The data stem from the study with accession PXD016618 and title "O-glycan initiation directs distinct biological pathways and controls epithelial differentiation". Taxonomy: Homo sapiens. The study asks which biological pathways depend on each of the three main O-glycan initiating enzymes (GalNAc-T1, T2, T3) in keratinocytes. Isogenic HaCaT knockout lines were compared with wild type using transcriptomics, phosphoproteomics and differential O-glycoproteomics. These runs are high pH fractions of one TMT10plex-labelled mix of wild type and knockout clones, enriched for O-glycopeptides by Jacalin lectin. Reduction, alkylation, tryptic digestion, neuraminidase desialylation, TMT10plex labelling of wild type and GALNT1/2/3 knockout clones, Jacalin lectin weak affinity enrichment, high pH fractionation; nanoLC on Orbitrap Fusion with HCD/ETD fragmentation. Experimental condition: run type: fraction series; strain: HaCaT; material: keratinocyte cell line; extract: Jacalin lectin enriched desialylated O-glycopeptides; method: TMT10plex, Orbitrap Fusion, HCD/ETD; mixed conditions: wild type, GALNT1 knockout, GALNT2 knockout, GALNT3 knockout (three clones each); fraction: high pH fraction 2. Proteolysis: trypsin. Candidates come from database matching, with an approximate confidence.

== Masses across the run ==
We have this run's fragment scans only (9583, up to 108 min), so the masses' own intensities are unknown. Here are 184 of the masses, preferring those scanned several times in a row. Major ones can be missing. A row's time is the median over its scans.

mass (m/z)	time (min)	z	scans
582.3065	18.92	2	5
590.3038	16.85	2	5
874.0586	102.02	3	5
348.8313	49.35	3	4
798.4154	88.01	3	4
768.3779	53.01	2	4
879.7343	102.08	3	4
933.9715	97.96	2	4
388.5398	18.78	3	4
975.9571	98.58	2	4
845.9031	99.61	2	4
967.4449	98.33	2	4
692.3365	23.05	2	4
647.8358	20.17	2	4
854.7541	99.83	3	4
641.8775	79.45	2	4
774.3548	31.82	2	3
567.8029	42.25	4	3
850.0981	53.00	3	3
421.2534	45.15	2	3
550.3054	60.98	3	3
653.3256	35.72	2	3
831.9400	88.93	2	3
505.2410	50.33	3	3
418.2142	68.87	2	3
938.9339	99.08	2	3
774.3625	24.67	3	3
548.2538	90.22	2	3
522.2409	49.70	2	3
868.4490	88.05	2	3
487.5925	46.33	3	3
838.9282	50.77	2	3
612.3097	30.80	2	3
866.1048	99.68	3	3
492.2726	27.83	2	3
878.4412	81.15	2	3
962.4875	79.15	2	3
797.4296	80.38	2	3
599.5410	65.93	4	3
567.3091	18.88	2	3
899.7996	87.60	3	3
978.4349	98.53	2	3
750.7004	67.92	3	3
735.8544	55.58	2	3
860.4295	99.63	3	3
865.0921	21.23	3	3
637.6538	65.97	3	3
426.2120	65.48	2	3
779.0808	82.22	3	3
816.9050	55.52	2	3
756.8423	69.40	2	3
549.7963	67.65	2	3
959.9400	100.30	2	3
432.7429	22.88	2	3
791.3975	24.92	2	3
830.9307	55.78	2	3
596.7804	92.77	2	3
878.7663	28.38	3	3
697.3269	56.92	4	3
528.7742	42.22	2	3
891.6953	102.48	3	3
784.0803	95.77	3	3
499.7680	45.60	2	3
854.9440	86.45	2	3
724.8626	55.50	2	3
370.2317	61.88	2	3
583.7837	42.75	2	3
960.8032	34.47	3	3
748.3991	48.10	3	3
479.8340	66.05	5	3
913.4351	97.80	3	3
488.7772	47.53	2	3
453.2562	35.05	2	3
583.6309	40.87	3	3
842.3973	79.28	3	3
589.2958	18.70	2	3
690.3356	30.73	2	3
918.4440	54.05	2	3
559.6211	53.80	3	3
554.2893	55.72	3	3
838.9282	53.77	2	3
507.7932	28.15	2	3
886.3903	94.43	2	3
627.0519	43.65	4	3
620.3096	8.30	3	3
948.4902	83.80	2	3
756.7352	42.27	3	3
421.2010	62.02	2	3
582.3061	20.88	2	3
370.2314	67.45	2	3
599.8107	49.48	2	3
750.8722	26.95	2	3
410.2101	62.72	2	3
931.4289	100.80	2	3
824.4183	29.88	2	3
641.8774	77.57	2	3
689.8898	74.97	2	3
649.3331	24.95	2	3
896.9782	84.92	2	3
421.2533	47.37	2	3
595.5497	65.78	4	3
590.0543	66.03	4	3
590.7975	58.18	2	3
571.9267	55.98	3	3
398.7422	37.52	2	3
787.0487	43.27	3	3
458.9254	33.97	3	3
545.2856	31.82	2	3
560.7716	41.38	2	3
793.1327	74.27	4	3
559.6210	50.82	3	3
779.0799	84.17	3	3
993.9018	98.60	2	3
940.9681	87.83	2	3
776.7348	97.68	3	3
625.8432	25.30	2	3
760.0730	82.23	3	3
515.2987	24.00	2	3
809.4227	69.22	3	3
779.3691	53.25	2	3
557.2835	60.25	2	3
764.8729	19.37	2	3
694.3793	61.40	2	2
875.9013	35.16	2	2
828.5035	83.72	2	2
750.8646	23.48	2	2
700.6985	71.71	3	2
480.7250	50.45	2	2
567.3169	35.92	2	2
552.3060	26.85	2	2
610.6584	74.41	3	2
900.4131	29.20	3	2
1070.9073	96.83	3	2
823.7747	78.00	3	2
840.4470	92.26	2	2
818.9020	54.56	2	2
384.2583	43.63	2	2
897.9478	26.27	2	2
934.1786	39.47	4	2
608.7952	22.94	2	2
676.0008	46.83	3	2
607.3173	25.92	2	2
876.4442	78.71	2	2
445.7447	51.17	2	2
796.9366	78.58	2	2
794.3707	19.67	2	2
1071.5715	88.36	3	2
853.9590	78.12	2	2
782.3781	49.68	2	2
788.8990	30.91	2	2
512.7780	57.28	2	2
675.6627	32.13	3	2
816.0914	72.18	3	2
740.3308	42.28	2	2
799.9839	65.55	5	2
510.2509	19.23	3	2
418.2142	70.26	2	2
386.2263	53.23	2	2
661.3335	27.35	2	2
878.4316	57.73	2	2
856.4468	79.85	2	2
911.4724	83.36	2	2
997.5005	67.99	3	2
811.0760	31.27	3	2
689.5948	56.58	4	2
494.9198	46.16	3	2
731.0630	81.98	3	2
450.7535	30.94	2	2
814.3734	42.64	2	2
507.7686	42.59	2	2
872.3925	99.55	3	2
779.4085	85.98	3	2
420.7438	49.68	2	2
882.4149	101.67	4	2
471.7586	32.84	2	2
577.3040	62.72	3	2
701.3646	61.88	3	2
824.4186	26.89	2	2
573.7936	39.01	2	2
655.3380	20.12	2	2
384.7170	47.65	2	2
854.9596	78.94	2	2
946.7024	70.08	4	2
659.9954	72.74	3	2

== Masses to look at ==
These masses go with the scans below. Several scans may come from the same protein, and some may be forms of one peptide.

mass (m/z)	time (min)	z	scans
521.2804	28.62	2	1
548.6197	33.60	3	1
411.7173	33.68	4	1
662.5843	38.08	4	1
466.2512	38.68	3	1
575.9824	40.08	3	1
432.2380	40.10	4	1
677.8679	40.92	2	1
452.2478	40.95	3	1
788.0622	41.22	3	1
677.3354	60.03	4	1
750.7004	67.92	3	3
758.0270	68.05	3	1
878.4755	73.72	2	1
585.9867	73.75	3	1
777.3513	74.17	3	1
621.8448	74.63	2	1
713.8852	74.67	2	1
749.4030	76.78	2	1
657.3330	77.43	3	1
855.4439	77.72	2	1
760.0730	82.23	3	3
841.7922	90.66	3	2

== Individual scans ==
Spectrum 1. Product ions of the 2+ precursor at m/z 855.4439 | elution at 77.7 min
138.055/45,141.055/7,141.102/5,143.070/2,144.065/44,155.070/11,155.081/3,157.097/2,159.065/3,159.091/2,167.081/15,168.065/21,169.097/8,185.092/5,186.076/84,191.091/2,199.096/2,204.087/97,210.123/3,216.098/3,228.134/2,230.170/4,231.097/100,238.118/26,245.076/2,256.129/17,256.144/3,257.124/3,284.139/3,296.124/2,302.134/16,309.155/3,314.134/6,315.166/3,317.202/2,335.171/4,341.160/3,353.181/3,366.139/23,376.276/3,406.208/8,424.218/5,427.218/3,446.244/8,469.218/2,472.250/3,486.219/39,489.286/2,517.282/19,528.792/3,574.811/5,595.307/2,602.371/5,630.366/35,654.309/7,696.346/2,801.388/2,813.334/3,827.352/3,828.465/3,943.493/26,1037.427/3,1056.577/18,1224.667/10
Peaks accounted for: 231.097 y2 | 302.134 y3 | 486.219 y5 | 654.309 y7 | 317.202 b1 | 446.244 b2 | 517.282 b3 | 630.366 b4 | 828.465 b6 | 943.493 b7 | 1056.577 b8 | 1224.667 b10 | 489.286 a3 | 602.371 a4 | 238.118 internal APS-18 | 256.129 internal APS | 296.124 internal PTD-18 | 314.134 internal PTD | 353.181 internal PAPS | 424.218 internal PAPSA | 427.218 internal LPTD | 595.307 internal PTDLPA | 230.170 tag ion
Ranked matches: {"[TMT6plex]-SEALPTDLPAPSAPD": "very strong, 99%"}

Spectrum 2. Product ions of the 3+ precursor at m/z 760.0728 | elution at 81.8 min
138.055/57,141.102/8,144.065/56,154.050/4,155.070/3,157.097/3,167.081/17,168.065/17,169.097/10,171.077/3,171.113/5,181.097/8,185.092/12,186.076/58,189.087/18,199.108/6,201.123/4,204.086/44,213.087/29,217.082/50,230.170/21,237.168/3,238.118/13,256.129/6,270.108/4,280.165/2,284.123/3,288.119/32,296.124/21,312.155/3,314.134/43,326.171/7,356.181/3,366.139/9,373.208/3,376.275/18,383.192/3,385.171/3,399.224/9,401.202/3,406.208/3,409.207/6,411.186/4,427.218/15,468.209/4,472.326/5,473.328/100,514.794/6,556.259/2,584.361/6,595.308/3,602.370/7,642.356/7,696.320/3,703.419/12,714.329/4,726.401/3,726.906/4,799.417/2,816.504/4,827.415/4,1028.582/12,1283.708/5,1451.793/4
Peaks accounted for: 376.275 y1 | 473.328 y2 | 237.168 y2^2 | 602.370 y3 | 703.419 y4 | 816.504 y5 | 1028.582 y7 | 514.794 y7^2 | 1283.708 y10 | 642.356 y10^2 | 1451.793 y12 | 726.401 y12^2 | 217.082 b2 | 288.119 b3 | 401.202 b4 | 714.329 b7 | 827.415 b8 | 584.361 y3-18 | 270.108 b3-18 | 383.192 b4-18 | 696.320 b7-18 | 189.087 a2 | 373.208 a4 | 799.417 a8 | 238.118 internal APS-18 | 256.129 internal APS | 284.123 internal APD | 296.124 internal PTD-18 | 314.134 internal PTD | 326.171 internal DLP | 427.218 internal LPTD | 468.209 internal PSAPD | 556.259 internal PDLTE | 595.308 internal PTDLPA | 230.170 tag ion | 726.906 y12^2 M+1
Ranked matches: {"SEALPTDLPAPSAPDLTEPK[TMT6plex]": "very strong, 99%"}

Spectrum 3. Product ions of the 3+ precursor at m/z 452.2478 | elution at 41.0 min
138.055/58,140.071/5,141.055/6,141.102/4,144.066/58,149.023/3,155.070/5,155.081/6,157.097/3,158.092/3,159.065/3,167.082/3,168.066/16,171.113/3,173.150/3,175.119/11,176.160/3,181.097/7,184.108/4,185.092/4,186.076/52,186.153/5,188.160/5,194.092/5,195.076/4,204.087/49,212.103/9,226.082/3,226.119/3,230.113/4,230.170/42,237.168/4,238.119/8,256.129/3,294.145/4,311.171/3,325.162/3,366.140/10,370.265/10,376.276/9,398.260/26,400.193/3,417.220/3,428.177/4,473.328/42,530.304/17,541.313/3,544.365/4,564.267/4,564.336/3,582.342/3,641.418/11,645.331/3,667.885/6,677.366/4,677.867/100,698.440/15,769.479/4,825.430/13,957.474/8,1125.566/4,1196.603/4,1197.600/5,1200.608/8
Peaks accounted for: 175.119 y1 | 417.220 y3 | 530.304 y4 | 645.331 y5 | 957.474 y8 | 398.260 b2 | 582.342 b4 | 825.430 b6 | 158.092 y1-17 | 400.193 y3-17 | 564.336 b4-18 | 370.265 a2 | 677.867 prec^2 | 230.170 tag ion
Ranked matches: {"[TMT6plex]-PAPSQDLNQR": "strong, 90%"}

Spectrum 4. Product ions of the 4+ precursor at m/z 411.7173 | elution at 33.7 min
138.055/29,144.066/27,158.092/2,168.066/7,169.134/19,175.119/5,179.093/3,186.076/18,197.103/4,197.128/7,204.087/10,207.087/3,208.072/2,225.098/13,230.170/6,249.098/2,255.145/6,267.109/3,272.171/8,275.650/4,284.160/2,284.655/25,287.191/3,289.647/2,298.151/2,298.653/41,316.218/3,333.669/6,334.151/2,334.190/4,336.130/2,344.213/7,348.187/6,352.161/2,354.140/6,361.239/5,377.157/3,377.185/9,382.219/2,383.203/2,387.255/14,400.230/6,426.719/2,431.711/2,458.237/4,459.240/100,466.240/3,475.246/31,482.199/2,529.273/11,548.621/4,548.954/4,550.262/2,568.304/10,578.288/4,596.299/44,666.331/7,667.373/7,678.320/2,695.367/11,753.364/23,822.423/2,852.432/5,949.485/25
Peaks accounted for: 175.119 y1 | 272.171 y2 | 400.230 y3 | 529.273 y4 | 666.331 y5 | 333.669 y5^2 | 753.364 y6 | 377.185 y6^2 | 852.432 y7 | 426.719 y7^2 | 949.485 y8 | 475.246 y8^2 | 287.191 b1 | 344.213 b2 | 459.240 b3 | 596.299 b4 | 298.653 b4^2 | 695.367 b5 | 348.187 b5^2 | 158.092 y1-17 | 255.145 y2-17 | 382.219 y3-18 | 383.203 y3-17 | 466.240 y8-18^2 | 578.288 b4-18 | 289.647 b4-18^2 | 316.218 a2 | 568.304 a4 | 667.373 a5 | 548.621 prec^3 | 822.423 prec^2 | 169.134 internal VP-28 | 197.103 internal SH-28 | 197.128 internal VP | 207.087 internal SH-18 | 225.098 internal SH | 249.098 internal HE-18 | 267.109 internal HE | 284.160 internal PVS | 334.190 internal HVP | 336.130 internal SHE-18 | 352.161 internal DHV | 354.140 internal SHE | 482.199 internal SHEQ | 550.262 internal PVSHE | 678.320 internal PVSHEQ | 230.170 tag ion | 548.954 prec^3 M+1
Ranked matches: {"[TMT6plex]-GGDHVPVSHEQPR": "very strong, 99%"}

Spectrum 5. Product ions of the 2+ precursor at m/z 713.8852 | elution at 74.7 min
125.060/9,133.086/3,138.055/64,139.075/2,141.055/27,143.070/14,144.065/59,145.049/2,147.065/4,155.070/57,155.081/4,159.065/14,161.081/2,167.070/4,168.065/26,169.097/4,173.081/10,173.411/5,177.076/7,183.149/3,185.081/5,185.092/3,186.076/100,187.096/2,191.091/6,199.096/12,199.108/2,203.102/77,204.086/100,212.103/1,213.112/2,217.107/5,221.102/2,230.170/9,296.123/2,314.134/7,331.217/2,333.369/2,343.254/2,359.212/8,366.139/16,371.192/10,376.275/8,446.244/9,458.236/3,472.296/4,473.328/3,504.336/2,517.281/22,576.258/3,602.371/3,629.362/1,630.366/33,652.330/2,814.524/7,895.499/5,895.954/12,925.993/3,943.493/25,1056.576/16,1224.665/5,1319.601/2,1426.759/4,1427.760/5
Compared with scan 1, the neutral mass is about 283.12 Da lighter. Shared peaks include scan 1's b2, b3, b4, b7, b8 and b10. Moved by the same mass: scan 1's y5 to 203.102 (y2 here), y7 to 371.192 (y4 here).
Peaks accounted for: 203.102 y2 | 371.192 y4 | 446.244 b2 | 517.281 b3 | 630.366 b4 | 943.493 b7 | 1056.576 b8 | 1224.665 b10 | 185.092 y2-18 | 602.371 a4 | 1426.759 prec | 296.123 internal PTD-18 | 314.134 internal PTD | 230.170 tag ion | 1427.760 prec M+1
Ranked matches: {"[TMT6plex]-SEALPTDLPAPS": "very strong, 99%"}

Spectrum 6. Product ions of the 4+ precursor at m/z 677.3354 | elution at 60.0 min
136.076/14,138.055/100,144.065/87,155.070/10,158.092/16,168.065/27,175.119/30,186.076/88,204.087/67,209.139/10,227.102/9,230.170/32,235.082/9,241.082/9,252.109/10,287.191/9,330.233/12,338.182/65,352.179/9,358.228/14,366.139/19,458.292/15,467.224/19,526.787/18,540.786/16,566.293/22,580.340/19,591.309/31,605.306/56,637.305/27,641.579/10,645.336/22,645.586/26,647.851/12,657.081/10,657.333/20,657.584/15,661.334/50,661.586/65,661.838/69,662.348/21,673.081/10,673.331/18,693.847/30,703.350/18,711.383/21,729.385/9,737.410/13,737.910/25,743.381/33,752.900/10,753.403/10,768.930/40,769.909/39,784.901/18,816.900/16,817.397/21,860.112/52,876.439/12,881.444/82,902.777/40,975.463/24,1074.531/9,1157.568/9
Peaks accounted for: 175.119 y1 | 338.182 y2 | 467.224 y3 | 566.293 y4 | 703.350 y5 | 352.179 y5^2 | 817.397 y6 | 975.463 y8 | 1074.531 y9 | 287.191 b1 | 358.228 b2 | 637.305 b9^2 | 693.847 b10^2 | 743.381 b11^2 | 816.900 b12^2 | 158.092 y1-17 | 1157.568 y10-64 | 330.233 a2 | 661.334 prec-64^4 | 673.081 prec-17^4 | 902.777 prec^3 | 136.076 Imm-Y | 230.170 tag ion | 661.586 prec-64^4 M+1 | 661.838 prec-64^4 M+2 | 673.331 prec-17^4 M+1
Ranked matches: {"[TMT6plex]-GAM[Oxidation]RPEQEELVM[Oxidation]VGTNHVEYR": "very strong, 99%"}

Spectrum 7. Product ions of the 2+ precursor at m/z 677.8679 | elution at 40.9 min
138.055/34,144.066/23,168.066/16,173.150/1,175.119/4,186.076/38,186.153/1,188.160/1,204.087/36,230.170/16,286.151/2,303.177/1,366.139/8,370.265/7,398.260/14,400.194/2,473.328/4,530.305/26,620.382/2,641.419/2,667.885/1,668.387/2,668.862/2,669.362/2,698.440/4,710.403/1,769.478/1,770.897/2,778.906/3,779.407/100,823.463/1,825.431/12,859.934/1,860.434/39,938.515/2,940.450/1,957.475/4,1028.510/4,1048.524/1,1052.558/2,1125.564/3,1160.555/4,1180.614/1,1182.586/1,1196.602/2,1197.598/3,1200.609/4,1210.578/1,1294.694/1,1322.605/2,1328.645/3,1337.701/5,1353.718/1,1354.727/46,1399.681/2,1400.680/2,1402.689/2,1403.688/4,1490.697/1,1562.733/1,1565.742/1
Same neutral mass as scan 3, in a different charge state and at about the same time. The peaks in common include scan 3's b2, b6, y1, y4 and y8.
Peaks accounted for: 175.119 y1 | 303.177 y2 | 530.305 y4 | 957.475 y8 | 1028.510 y9 | 398.260 b2 | 710.403 b5 | 825.431 b6 | 938.515 b7 | 1052.558 b8 | 1180.614 b9 | 286.151 y2-17 | 400.194 y3-17 | 940.450 y8-17 | 370.265 a2 | 668.862 prec-18^2 | 1354.727 prec | 230.170 tag ion | 669.362 prec-18^2 M+1
Ranked matches: {"[TMT6plex]-PAPSQDLNQR": "very strong, 99%"}

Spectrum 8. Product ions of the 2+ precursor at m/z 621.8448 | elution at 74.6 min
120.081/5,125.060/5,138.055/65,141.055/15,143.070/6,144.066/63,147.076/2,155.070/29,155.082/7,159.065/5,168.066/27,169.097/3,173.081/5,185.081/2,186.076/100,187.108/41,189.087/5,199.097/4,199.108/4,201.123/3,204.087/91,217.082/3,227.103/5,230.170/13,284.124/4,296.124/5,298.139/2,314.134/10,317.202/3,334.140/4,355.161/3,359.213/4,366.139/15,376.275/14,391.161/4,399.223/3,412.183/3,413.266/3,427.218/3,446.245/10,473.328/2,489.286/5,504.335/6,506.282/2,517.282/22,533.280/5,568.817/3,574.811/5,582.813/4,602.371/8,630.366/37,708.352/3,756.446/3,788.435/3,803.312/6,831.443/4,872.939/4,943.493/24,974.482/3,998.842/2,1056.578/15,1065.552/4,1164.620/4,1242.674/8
Against scan 5, this peptide measures about 184.08 Da lighter. Recurring here: that scan's b2, b3, b4, b7 and b8. Moved by the same mass: scan 5's y4 to 187.108 (y2 here).
Peaks accounted for: 187.108 y2 | 317.202 b1 | 446.245 b2 | 517.282 b3 | 630.366 b4 | 943.493 b7 | 1056.578 b8 | 169.097 y2-18 | 489.286 a3 | 602.371 a4 | 1242.674 prec | 296.124 internal PTD-18 | 314.134 internal PTD | 427.218 internal LPTD | 230.170 tag ion
Ranked matches: {"[TMT6plex]-SEALPTDLPA": "very strong, 98%"}

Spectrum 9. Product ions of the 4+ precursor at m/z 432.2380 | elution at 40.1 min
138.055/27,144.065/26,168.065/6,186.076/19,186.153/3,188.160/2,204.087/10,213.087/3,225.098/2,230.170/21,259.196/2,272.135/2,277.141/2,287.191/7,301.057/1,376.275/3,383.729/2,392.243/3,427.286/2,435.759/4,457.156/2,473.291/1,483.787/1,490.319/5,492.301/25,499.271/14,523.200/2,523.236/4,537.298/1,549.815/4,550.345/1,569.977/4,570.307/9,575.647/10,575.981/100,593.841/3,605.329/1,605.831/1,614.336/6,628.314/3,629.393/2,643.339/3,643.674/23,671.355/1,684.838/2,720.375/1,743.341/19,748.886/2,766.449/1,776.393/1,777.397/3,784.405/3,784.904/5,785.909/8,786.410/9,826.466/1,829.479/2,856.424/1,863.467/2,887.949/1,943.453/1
Peaks accounted for: 376.275 y1 | 490.319 y2 | 392.243 y4^2 | 435.759 y5^2 | 492.301 y6^2 | 549.815 y7^2 | 614.336 y8^2 | 720.375 y10^2 | 287.191 b1 | 499.271 b3 | 628.314 b4 | 743.341 b5 | 856.424 b6 | 943.453 b7 | 473.291 y2-17 | 629.393 y3-17 | 766.449 y4-17 | 383.729 y4-17^2 | 483.787 y6-17^2 | 605.329 y8-18^2 | 259.196 a1 | 575.981 prec^3 | 863.467 prec^2 | 457.156 internal PDED | 230.170 tag ion | 605.831 y8-18^2 M+1
Ranked matches: {"[TMT6plex]-GPDEDLSHRNK[TMT6plex]": "very strong, 99%"}

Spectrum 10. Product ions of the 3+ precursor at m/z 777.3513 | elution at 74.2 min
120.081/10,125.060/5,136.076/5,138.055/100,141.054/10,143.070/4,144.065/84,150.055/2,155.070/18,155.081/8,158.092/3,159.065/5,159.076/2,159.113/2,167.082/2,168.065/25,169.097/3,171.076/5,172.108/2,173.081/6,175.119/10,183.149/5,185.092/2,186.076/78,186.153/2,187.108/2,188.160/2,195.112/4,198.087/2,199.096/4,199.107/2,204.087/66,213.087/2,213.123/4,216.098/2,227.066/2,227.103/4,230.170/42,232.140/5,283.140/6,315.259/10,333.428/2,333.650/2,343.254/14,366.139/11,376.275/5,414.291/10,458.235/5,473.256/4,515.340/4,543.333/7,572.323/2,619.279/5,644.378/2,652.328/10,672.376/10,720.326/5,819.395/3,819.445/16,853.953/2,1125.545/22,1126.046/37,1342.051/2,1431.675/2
Peaks accounted for: 175.119 y1 | 619.279 y6 | 720.326 y7 | 819.395 y8 | 343.254 b1 | 414.291 b2 | 543.333 b3 | 672.376 b4 | 819.445 b5 | 158.092 y1-17 | 315.259 a1 | 515.340 a3 | 644.378 a4 | 120.081 Imm-F | 230.170 tag ion
Ranked matches: {"[TMT6plex]-LAEEFPGQS[Phospho]QDVTGGSQDR": "moderate, 80%"}

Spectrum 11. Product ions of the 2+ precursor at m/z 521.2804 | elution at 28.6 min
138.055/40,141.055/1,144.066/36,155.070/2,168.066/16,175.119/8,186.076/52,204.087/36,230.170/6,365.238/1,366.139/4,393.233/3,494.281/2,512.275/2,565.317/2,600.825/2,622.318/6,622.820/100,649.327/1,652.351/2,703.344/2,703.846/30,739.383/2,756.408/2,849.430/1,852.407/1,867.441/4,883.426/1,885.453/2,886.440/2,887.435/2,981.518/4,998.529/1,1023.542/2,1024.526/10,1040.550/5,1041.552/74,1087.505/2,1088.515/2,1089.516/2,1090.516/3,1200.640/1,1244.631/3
Peaks accounted for: 175.119 y1 | 649.327 y6 | 393.233 b1 | 494.281 b2 | 565.317 b3 | 652.351 b4 | 739.383 b5 | 867.441 b6 | 849.430 b6-18 | 365.238 a1 | 512.275 prec-18^2 | 1041.552 prec | 230.170 tag ion
Ranked matches: {"[TMT6plex]-YTASSQR": "strong, 90%"}

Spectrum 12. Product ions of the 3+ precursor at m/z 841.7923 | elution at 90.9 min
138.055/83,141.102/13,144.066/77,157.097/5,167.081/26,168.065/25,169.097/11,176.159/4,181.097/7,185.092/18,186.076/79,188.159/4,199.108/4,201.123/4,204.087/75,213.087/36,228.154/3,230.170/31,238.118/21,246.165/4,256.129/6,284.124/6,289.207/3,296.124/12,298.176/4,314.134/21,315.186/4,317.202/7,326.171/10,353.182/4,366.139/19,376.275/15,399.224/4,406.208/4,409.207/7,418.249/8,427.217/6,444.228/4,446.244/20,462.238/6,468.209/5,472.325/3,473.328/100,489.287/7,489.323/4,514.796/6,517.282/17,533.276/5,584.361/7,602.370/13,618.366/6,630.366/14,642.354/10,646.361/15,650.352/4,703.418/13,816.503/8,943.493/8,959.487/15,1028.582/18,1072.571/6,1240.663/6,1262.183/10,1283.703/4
Relative to scan 2, the neutral mass is about 245.16 Da heavier. The peaks in common include that scan's y2, y3, y4, y5, y7, y7^2, y10 and y10^2. Shifted by that mass: that scan's b7 to 959.487, b8 to 1072.571.
Peaks accounted for: 376.275 y1 | 473.328 y2 | 602.370 y3 | 703.418 y4 | 816.503 y5 | 1028.582 y7 | 514.796 y7^2 | 1283.703 y10 | 642.354 y10^2 | 317.202 b1 | 446.244 b2 | 517.282 b3 | 630.366 b4 | 959.487 b7 | 1072.571 b8 | 1240.663 b10 | 584.361 y3-18 | 289.207 a1 | 418.249 a2 | 489.287 a3 | 1262.183 prec^2 | 238.118 internal APS-18 | 256.129 internal APS | 284.124 internal APD | 298.176 internal ALP[Oxidation] | 326.171 internal DLP | 353.182 internal PAPS | 399.224 internal ALP[Oxidation]T | 427.217 internal EALP[Oxidation] | 468.209 internal PSAPD | 230.170 tag ion
Ranked matches: {"[TMT6plex]-SEALP[Oxidation]TDLPAPSAPDLTEPK[TMT6plex]": "moderate, 65%"}

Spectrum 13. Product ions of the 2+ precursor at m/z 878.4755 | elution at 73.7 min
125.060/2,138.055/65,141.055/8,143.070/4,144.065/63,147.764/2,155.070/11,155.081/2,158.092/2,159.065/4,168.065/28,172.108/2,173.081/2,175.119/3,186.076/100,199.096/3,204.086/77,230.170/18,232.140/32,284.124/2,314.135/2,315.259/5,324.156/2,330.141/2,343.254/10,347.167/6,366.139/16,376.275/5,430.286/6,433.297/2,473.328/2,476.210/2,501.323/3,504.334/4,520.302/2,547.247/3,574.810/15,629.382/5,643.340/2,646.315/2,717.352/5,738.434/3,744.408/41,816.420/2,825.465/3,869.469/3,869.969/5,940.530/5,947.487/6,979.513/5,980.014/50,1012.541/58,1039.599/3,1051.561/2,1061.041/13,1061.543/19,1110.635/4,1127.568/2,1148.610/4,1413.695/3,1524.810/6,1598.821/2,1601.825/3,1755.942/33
Peaks accounted for: 175.119 y1 | 232.140 y2 | 347.167 y3 | 476.210 y4 | 547.247 y5 | 646.315 y6 | 717.352 y7 | 816.420 y8 | 1012.541 y10 | 1127.568 y11 | 1413.695 y14 | 343.254 b1 | 430.286 b2 | 501.323 b3 | 629.382 b4 | 744.408 b5 | 940.530 b7 | 1039.599 b8 | 1110.635 b9 | 1524.810 b13 | 158.092 y1-17 | 330.141 y3-17 | 315.259 a1 | 473.328 a3 | 869.469 prec-18^2 | 869.969 prec-17^2 | 1755.942 prec | 230.170 tag ion
Ranked matches: {"[TMT6plex]-LSAQDPVVAVAEDGR": "very strong, 99%"}

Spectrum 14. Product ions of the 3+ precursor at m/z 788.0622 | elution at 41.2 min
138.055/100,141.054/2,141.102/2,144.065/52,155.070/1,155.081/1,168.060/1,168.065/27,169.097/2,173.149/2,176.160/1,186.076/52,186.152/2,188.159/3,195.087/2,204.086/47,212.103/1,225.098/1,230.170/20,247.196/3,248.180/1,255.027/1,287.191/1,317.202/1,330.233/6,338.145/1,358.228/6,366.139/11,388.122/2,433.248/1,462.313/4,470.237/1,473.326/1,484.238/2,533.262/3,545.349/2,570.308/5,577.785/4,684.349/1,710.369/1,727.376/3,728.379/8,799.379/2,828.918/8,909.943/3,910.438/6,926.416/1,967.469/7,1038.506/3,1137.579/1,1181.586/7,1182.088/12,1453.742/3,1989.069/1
Peaks accounted for: 799.379 y8 | 967.469 y10 | 484.238 y10^2 | 1038.506 y11 | 1137.579 y12 | 358.228 b1 | 570.308 b3 | 728.379 b5 | 710.369 b5-18 | 330.233 a1 | 1181.586 prec^2 | 230.170 tag ion | 1182.088 prec^2 M+1
Ranked matches: {"[TMT6plex]-QPDGTPGGSGAAVAPAAGQGSHSR": "strong, 90%"}

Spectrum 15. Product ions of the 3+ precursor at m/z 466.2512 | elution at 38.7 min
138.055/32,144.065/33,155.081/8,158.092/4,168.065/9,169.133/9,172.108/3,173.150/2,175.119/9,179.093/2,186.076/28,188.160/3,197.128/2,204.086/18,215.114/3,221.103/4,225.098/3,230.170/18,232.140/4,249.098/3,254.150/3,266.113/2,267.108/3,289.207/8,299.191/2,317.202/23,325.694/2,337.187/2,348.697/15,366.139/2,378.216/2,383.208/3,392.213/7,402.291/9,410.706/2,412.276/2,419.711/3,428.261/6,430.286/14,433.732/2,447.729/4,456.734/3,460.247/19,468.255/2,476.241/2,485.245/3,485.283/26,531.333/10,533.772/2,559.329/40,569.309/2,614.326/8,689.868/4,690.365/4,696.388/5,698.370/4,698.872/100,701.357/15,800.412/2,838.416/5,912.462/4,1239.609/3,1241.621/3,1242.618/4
Peaks accounted for: 175.119 y1 | 232.140 y2 | 428.261 y4 | 485.283 y5 | 614.326 y6 | 701.357 y7 | 838.416 y8 | 419.711 y8^2 | 317.202 b1 | 430.286 b2 | 559.329 b3 | 696.388 b4 | 348.697 b4^2 | 392.213 b5^2 | 912.462 b6 | 456.734 b6^2 | 485.245 b7^2 | 533.772 b8^2 | 158.092 y1-17 | 215.114 y2-17 | 468.255 y5-17 | 410.706 y8-18^2 | 412.276 b2-18 | 383.208 b5-18^2 | 447.729 b6-18^2 | 476.241 b7-18^2 | 289.207 a1 | 402.291 a2 | 531.333 a3 | 460.247 prec-18^3 | 698.872 prec^2 | 155.081 internal GP | 169.133 internal PV-28 | 197.128 internal PV | 225.098 internal HS | 249.098 internal EH-18 | 254.150 internal GPV | 267.108 internal EH | 230.170 tag ion
Ranked matches: {"[TMT6plex]-SLEHSEGPVGR": "very strong, 99%"}

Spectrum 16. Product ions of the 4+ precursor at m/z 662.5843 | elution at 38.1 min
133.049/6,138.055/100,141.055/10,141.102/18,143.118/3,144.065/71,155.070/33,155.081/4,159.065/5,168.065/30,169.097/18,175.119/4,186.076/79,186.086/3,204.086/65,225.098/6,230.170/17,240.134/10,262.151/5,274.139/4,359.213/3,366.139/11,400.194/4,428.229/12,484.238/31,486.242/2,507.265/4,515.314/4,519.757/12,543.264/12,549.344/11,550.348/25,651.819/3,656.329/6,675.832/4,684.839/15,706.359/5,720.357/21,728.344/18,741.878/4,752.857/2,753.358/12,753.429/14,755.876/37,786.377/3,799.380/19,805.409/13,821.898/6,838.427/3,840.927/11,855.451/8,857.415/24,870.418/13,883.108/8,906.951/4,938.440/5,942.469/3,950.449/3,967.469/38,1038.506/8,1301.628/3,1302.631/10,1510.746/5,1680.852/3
Relative to scan 14, this peptide measures about 285.14 Da heavier. The peaks in common include scan 14's y8, y10, y10^2 and y11. Moved by the same mass: that scan's b3 to 855.451 (b5 here).
Peaks accounted for: 175.119 y1 | 262.151 y2 | 486.242 y4 | 543.264 y5 | 728.344 y7 | 799.380 y8 | 400.194 y8^2 | 870.418 y9 | 967.469 y10 | 484.238 y10^2 | 1038.506 y11 | 519.757 y11^2 | 359.213 b1 | 515.314 b2 | 855.451 b5 | 428.229 b5^2 | 507.265 b7^2 | 656.329 b11^2 | 684.839 b12^2 | 720.357 b13^2 | 1510.746 b14 | 755.876 b14^2 | 805.409 b15^2 | 1680.852 b16 | 840.927 b16^2 | 950.449 y10-17 | 838.427 b5-17 | 675.832 b12-18^2 | 883.108 prec^3 | 240.134 internal APA | 230.170 tag ion
Ranked matches: {"[TMT6plex]-ERQPDGTPGGSGAAVAPAAGQGSHSR": "very strong, 99%"}

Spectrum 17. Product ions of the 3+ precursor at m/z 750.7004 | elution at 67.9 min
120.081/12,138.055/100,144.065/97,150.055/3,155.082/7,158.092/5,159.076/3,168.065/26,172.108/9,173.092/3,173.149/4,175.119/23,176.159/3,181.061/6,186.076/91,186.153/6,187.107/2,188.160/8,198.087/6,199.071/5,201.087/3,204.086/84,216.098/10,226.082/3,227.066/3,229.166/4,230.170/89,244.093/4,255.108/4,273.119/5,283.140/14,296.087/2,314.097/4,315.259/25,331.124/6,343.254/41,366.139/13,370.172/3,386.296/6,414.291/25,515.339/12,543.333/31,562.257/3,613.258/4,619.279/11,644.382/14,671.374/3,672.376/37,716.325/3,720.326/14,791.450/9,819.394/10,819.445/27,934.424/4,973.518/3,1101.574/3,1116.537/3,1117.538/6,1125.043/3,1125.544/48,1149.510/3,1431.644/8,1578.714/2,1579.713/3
Peaks accounted for: 175.119 y1 | 562.257 y5 | 619.279 y6 | 720.326 y7 | 819.394 y8 | 934.424 y9 | 1149.510 y11 | 1431.644 y14 | 716.325 y14^2 | 1578.714 y15 | 343.254 b1 | 414.291 b2 | 543.333 b3 | 672.376 b4 | 819.445 b5 | 973.518 b7 | 1101.574 b8 | 158.092 y1-17 | 273.119 y2-17 | 315.259 a1 | 386.296 a2 | 515.339 a3 | 644.382 a4 | 791.450 a5 | 1125.544 prec^2 | 198.087 internal TGG-18 | 216.098 internal TGG | 283.140 internal PGQ | 331.124 internal SQD | 370.172 internal PGQS | 613.258 internal PGQSQD | 120.081 Imm-F | 230.170 tag ion | 1579.713 y15 M+1
Ranked matches: {"[TMT6plex]-LAEEFPGQSQDVTGGSQDR": "very strong, 99%"}

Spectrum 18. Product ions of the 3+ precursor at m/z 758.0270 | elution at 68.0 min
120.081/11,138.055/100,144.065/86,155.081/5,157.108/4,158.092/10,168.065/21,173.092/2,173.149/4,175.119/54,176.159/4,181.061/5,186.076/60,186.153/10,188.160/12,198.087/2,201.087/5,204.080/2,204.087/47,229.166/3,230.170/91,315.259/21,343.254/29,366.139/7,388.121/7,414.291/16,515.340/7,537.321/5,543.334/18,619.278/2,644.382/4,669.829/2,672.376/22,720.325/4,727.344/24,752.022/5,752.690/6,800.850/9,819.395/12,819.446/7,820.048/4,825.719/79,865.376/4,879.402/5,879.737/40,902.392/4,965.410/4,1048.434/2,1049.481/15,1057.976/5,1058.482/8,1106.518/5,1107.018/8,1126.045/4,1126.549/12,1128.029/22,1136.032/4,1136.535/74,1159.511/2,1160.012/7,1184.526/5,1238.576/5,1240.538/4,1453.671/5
Compared with scan 17, the neutral mass is about 21.98 Da heavier. The peaks in common include that scan's b2, b3, b4, b5, y1, y6, y7 and y8.
Peaks accounted for: 175.119 y1 | 619.278 y6 | 720.325 y7 | 819.395 y8 | 800.850 y15^2 | 865.376 y16^2 | 965.410 y18^2 | 343.254 b1 | 414.291 b2 | 543.334 b3 | 672.376 b4 | 819.446 b5 | 1453.671 b11 | 157.108 y1-18 | 158.092 y1-17 | 315.259 a1 | 515.340 a3 | 644.382 a4 | 752.022 prec-18^3 | 1136.535 prec^2 | 120.081 Imm-F | 230.170 tag ion
Ranked matches: {"[TMT6plex]-LAEEFPGQSQDVTGGSQDR with a sodium ion in place of a proton (+21.982 Da) (unlocalised)": "strong, 90%"}

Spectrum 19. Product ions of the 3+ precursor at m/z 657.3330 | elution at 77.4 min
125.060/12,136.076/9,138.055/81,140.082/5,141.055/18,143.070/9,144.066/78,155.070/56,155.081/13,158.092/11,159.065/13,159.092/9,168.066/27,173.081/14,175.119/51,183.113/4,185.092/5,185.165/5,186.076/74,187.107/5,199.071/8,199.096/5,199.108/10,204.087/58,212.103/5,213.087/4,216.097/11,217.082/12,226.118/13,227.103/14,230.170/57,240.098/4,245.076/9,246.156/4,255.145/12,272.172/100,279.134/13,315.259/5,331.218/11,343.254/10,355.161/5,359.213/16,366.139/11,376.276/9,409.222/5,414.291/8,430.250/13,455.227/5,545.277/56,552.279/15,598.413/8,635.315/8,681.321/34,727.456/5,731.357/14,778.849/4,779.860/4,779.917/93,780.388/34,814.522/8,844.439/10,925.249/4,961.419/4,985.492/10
Peaks accounted for: 175.119 y1 | 272.172 y2 | 359.213 b1 | 430.250 b2 | 545.277 b3 | 731.357 b4 | 844.439 b5 | 158.092 y1-17 | 255.145 y2-17 | 331.218 a1 | 985.492 prec^2 | 212.103 internal GPG | 226.118 internal AGP | 355.161 internal PGAE | 159.092 Imm-W | 230.170 tag ion
Ranked matches: {"[TMT6plex]-EAN[Deamidated]WLVAGPGAETGDPR": "moderate, 70%"}

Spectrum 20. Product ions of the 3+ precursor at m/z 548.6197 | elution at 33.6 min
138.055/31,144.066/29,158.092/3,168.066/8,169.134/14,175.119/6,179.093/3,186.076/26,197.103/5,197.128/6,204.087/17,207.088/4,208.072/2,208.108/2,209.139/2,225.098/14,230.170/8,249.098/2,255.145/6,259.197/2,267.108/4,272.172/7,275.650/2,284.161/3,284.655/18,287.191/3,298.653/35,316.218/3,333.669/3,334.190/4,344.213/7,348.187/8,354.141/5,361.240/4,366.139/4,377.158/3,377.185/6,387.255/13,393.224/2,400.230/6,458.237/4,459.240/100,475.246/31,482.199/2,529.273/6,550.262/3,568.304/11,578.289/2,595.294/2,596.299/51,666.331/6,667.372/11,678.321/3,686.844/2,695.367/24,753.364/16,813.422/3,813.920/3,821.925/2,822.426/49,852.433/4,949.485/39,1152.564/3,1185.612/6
The same neutral mass as scan 4, at another charge and at about the same time. Shared peaks include that scan's y4, y5, y5^2, y6, y6^2, y7, y8 and y8^2.
Peaks accounted for: 175.119 y1 | 272.172 y2 | 400.230 y3 | 529.273 y4 | 666.331 y5 | 333.669 y5^2 | 753.364 y6 | 377.185 y6^2 | 852.433 y7 | 949.485 y8 | 475.246 y8^2 | 1185.612 y10 | 287.191 b1 | 344.213 b2 | 459.240 b3 | 596.299 b4 | 298.653 b4^2 | 695.367 b5 | 348.187 b5^2 | 686.844 b11^2 | 158.092 y1-17 | 255.145 y2-17 | 578.289 b4-18 | 259.197 a1 | 316.218 a2 | 568.304 a4 | 667.372 a5 | 822.426 prec^2 | 169.134 internal VP-28 | 197.103 internal SH-28 | 197.128 internal VP | 207.088 internal SH-18 | 225.098 internal SH | 249.098 internal HE-18 | 267.108 internal HE | 284.161 internal PVS | 334.190 internal HVP | 354.141 internal SHE | 482.199 internal SHEQ | 550.262 internal PVSHE | 678.321 internal PVSHEQ | 230.170 tag ion
Ranked matches: {"[TMT6plex]-GGDHVPVSHEQPR": "very strong, 99%"}

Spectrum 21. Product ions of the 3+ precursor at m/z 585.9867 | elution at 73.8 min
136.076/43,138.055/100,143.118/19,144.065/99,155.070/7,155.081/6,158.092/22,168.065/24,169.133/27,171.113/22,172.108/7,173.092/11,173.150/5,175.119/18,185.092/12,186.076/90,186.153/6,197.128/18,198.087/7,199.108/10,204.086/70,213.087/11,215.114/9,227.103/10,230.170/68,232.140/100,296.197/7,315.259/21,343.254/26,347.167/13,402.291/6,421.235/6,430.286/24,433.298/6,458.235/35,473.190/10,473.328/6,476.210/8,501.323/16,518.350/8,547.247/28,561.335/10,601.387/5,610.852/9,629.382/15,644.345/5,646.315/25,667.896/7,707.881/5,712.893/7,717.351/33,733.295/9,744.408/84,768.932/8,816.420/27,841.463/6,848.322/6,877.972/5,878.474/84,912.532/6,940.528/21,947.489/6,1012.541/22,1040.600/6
Same neutral mass as scan 13, at another charge and at about the same time. The peaks in common include that scan's y2, y3, y4, y5, y6, y7, y8 and y10.
Peaks accounted for: 175.119 y1 | 232.140 y2 | 347.167 y3 | 476.210 y4 | 547.247 y5 | 646.315 y6 | 717.351 y7 | 816.420 y8 | 1012.541 y10 | 343.254 b1 | 430.286 b2 | 501.323 b3 | 629.382 b4 | 744.408 b5 | 841.463 b6 | 940.528 b7 | 158.092 y1-17 | 215.114 y2-17 | 315.259 a1 | 402.291 a2 | 473.328 a3 | 601.387 a4 | 912.532 a7 | 878.474 prec^2 | 296.197 internal PVV | 230.170 tag ion
Ranked matches: {"[TMT6plex]-LSAQDPVVAVAEDGR": "very strong, 99%"}

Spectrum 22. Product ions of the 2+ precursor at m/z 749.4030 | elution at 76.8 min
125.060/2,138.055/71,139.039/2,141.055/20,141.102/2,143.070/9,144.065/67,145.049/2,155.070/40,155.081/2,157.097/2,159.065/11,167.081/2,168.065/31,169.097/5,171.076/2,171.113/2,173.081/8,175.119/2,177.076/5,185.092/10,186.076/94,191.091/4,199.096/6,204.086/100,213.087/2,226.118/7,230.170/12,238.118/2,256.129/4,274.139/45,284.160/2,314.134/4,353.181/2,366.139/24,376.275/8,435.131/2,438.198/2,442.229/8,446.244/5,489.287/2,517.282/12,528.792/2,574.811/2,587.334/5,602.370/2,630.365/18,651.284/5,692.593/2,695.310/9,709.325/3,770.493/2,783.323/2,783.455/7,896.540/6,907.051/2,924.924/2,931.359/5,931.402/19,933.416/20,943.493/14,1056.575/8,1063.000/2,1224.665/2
Against scan 5, the neutral mass is about 71.04 Da heavier. The peaks in common include that scan's b2, b3, b4, b7, b8 and b10. Moved by the same mass: scan 5's y2 to 274.139 (y3 here), y4 to 442.229 (y5 here).
Peaks accounted for: 274.139 y3 | 442.229 y5 | 446.244 b2 | 517.282 b3 | 630.365 b4 | 943.493 b7 | 1056.575 b8 | 1224.665 b10 | 256.129 y3-18 | 489.287 a3 | 602.370 a4 | 230.170 tag ion
Ranked matches: {"[TMT6plex]-SEALPTDLPAPSA": "very strong, 99%"}

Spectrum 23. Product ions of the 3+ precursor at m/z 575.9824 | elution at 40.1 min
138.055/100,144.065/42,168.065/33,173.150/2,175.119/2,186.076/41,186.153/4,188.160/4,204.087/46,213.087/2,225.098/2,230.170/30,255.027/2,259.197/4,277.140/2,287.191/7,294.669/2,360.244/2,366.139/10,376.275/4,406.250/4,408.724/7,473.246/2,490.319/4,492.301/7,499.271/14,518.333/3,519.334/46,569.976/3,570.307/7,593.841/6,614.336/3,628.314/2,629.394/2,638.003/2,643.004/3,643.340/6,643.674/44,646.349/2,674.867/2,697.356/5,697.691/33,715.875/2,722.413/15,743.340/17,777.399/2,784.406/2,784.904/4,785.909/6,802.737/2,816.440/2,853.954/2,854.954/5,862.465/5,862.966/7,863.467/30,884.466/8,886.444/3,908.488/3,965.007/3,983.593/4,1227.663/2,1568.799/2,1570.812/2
Same neutral mass as scan 9, in a different charge state and at about the same time. The peaks in common include that scan's b1, b3, b4, b5, y1, y2, y6^2 and y8^2.
Peaks accounted for: 376.275 y1 | 490.319 y2 | 983.593 y6 | 492.301 y6^2 | 1227.663 y8 | 614.336 y8^2 | 287.191 b1 | 499.271 b3 | 628.314 b4 | 743.340 b5 | 629.394 y3-17 | 259.197 a1 | 569.976 prec-18^3 | 570.307 prec-17^3 | 863.467 prec^2 | 230.170 tag ion
Ranked matches: {"[TMT6plex]-GPDEDLSHRNK[TMT6plex]": "moderate, 80%"}

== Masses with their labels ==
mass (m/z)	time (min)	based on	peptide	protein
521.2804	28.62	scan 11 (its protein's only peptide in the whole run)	[TMT6plex]-YTASSQR	LARGE1 (rests on one peptide)
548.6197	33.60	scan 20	[TMT6plex]-GGDHVPVSHEQPR	SLC38A10
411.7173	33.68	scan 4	[TMT6plex]-GGDHVPVSHEQPR	SLC38A10
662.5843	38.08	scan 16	[TMT6plex]-ERQPDGTPGGSGAAVAPAAGQGSHSR	GALNT10
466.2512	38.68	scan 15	[TMT6plex]-SLEHSEGPVGR	SLC38A10
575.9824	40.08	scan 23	[TMT6plex]-GPDEDLSHRNK[TMT6plex] (uncertain)	TMEM165, if the peptide is right
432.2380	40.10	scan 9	[TMT6plex]-GPDEDLSHRNK[TMT6plex]	TMEM165
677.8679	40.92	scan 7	[TMT6plex]-PAPSQDLNQR	SLC38A10
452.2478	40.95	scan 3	[TMT6plex]-PAPSQDLNQR	SLC38A10
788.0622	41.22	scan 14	[TMT6plex]-QPDGTPGGSGAAVAPAAGQGSHSR	GALNT10
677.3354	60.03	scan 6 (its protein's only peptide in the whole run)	[TMT6plex]-GAM[Oxidation]RPEQEELVM[Oxidation]VGTNHVEYR	TPST2 (rests on one peptide)
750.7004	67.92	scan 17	[TMT6plex]-LAEEFPGQSQDVTGGSQDR	SLC38A10
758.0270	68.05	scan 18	[TMT6plex]-LAEEFPGQSQDVTGGSQDR + a sodium ion in place of a proton (+21.982 Da) (site open)	SLC38A10
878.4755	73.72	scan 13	[TMT6plex]-LSAQDPVVAVAEDGR	SLC38A10
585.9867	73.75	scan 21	[TMT6plex]-LSAQDPVVAVAEDGR	SLC38A10
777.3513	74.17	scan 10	[TMT6plex]-LAEEFPGQS[Phospho]QDVTGGSQDR (uncertain)	SLC38A10, if the peptide is right
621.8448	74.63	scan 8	[TMT6plex]-SEALPTDLPA	PRKCSH
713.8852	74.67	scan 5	[TMT6plex]-SEALPTDLPAPS	PRKCSH
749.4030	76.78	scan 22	[TMT6plex]-SEALPTDLPAPSA	PRKCSH
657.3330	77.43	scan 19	[TMT6plex]-EAN[Deamidated]WLVAGPGAETGDPR (uncertain)	SLC38A10, if the peptide is right
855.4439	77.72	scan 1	[TMT6plex]-SEALPTDLPAPSAPD	PRKCSH
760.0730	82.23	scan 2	SEALPTDLPAPSAPDLTEPK[TMT6plex]	PRKCSH
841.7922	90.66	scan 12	[TMT6plex]-SEALP[Oxidation]TDLPAPSAPDLTEPK[TMT6plex] (uncertain)	PRKCSH, if the peptide is right

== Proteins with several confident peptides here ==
- Scans 1, 2, 5, 8 and 22: 5 peptides of Glucosidase 2 subunit beta (PRKCSH, P14314). These scans cover residues 282-301 of its 528 residues. Scan 12 may belong here too.
- Scans 3, 4, 7, 13, 15, 17, 18, 20 and 21: 5 peptides of Solute carrier family 38 member 10 (SLC38A10, Q9HBR0). These scans cover residues 428-442, 792-812, 874-892 and 990-1002 of its 1119 residues. Scans 10 and 19 may belong here too.
- Scans 14 and 16: 2 peptides of Polypeptide N-acetylgalactosaminyltransferase 10 (GALNT10, Q86SR1). These scans cover residues 33-58 of its 603 residues.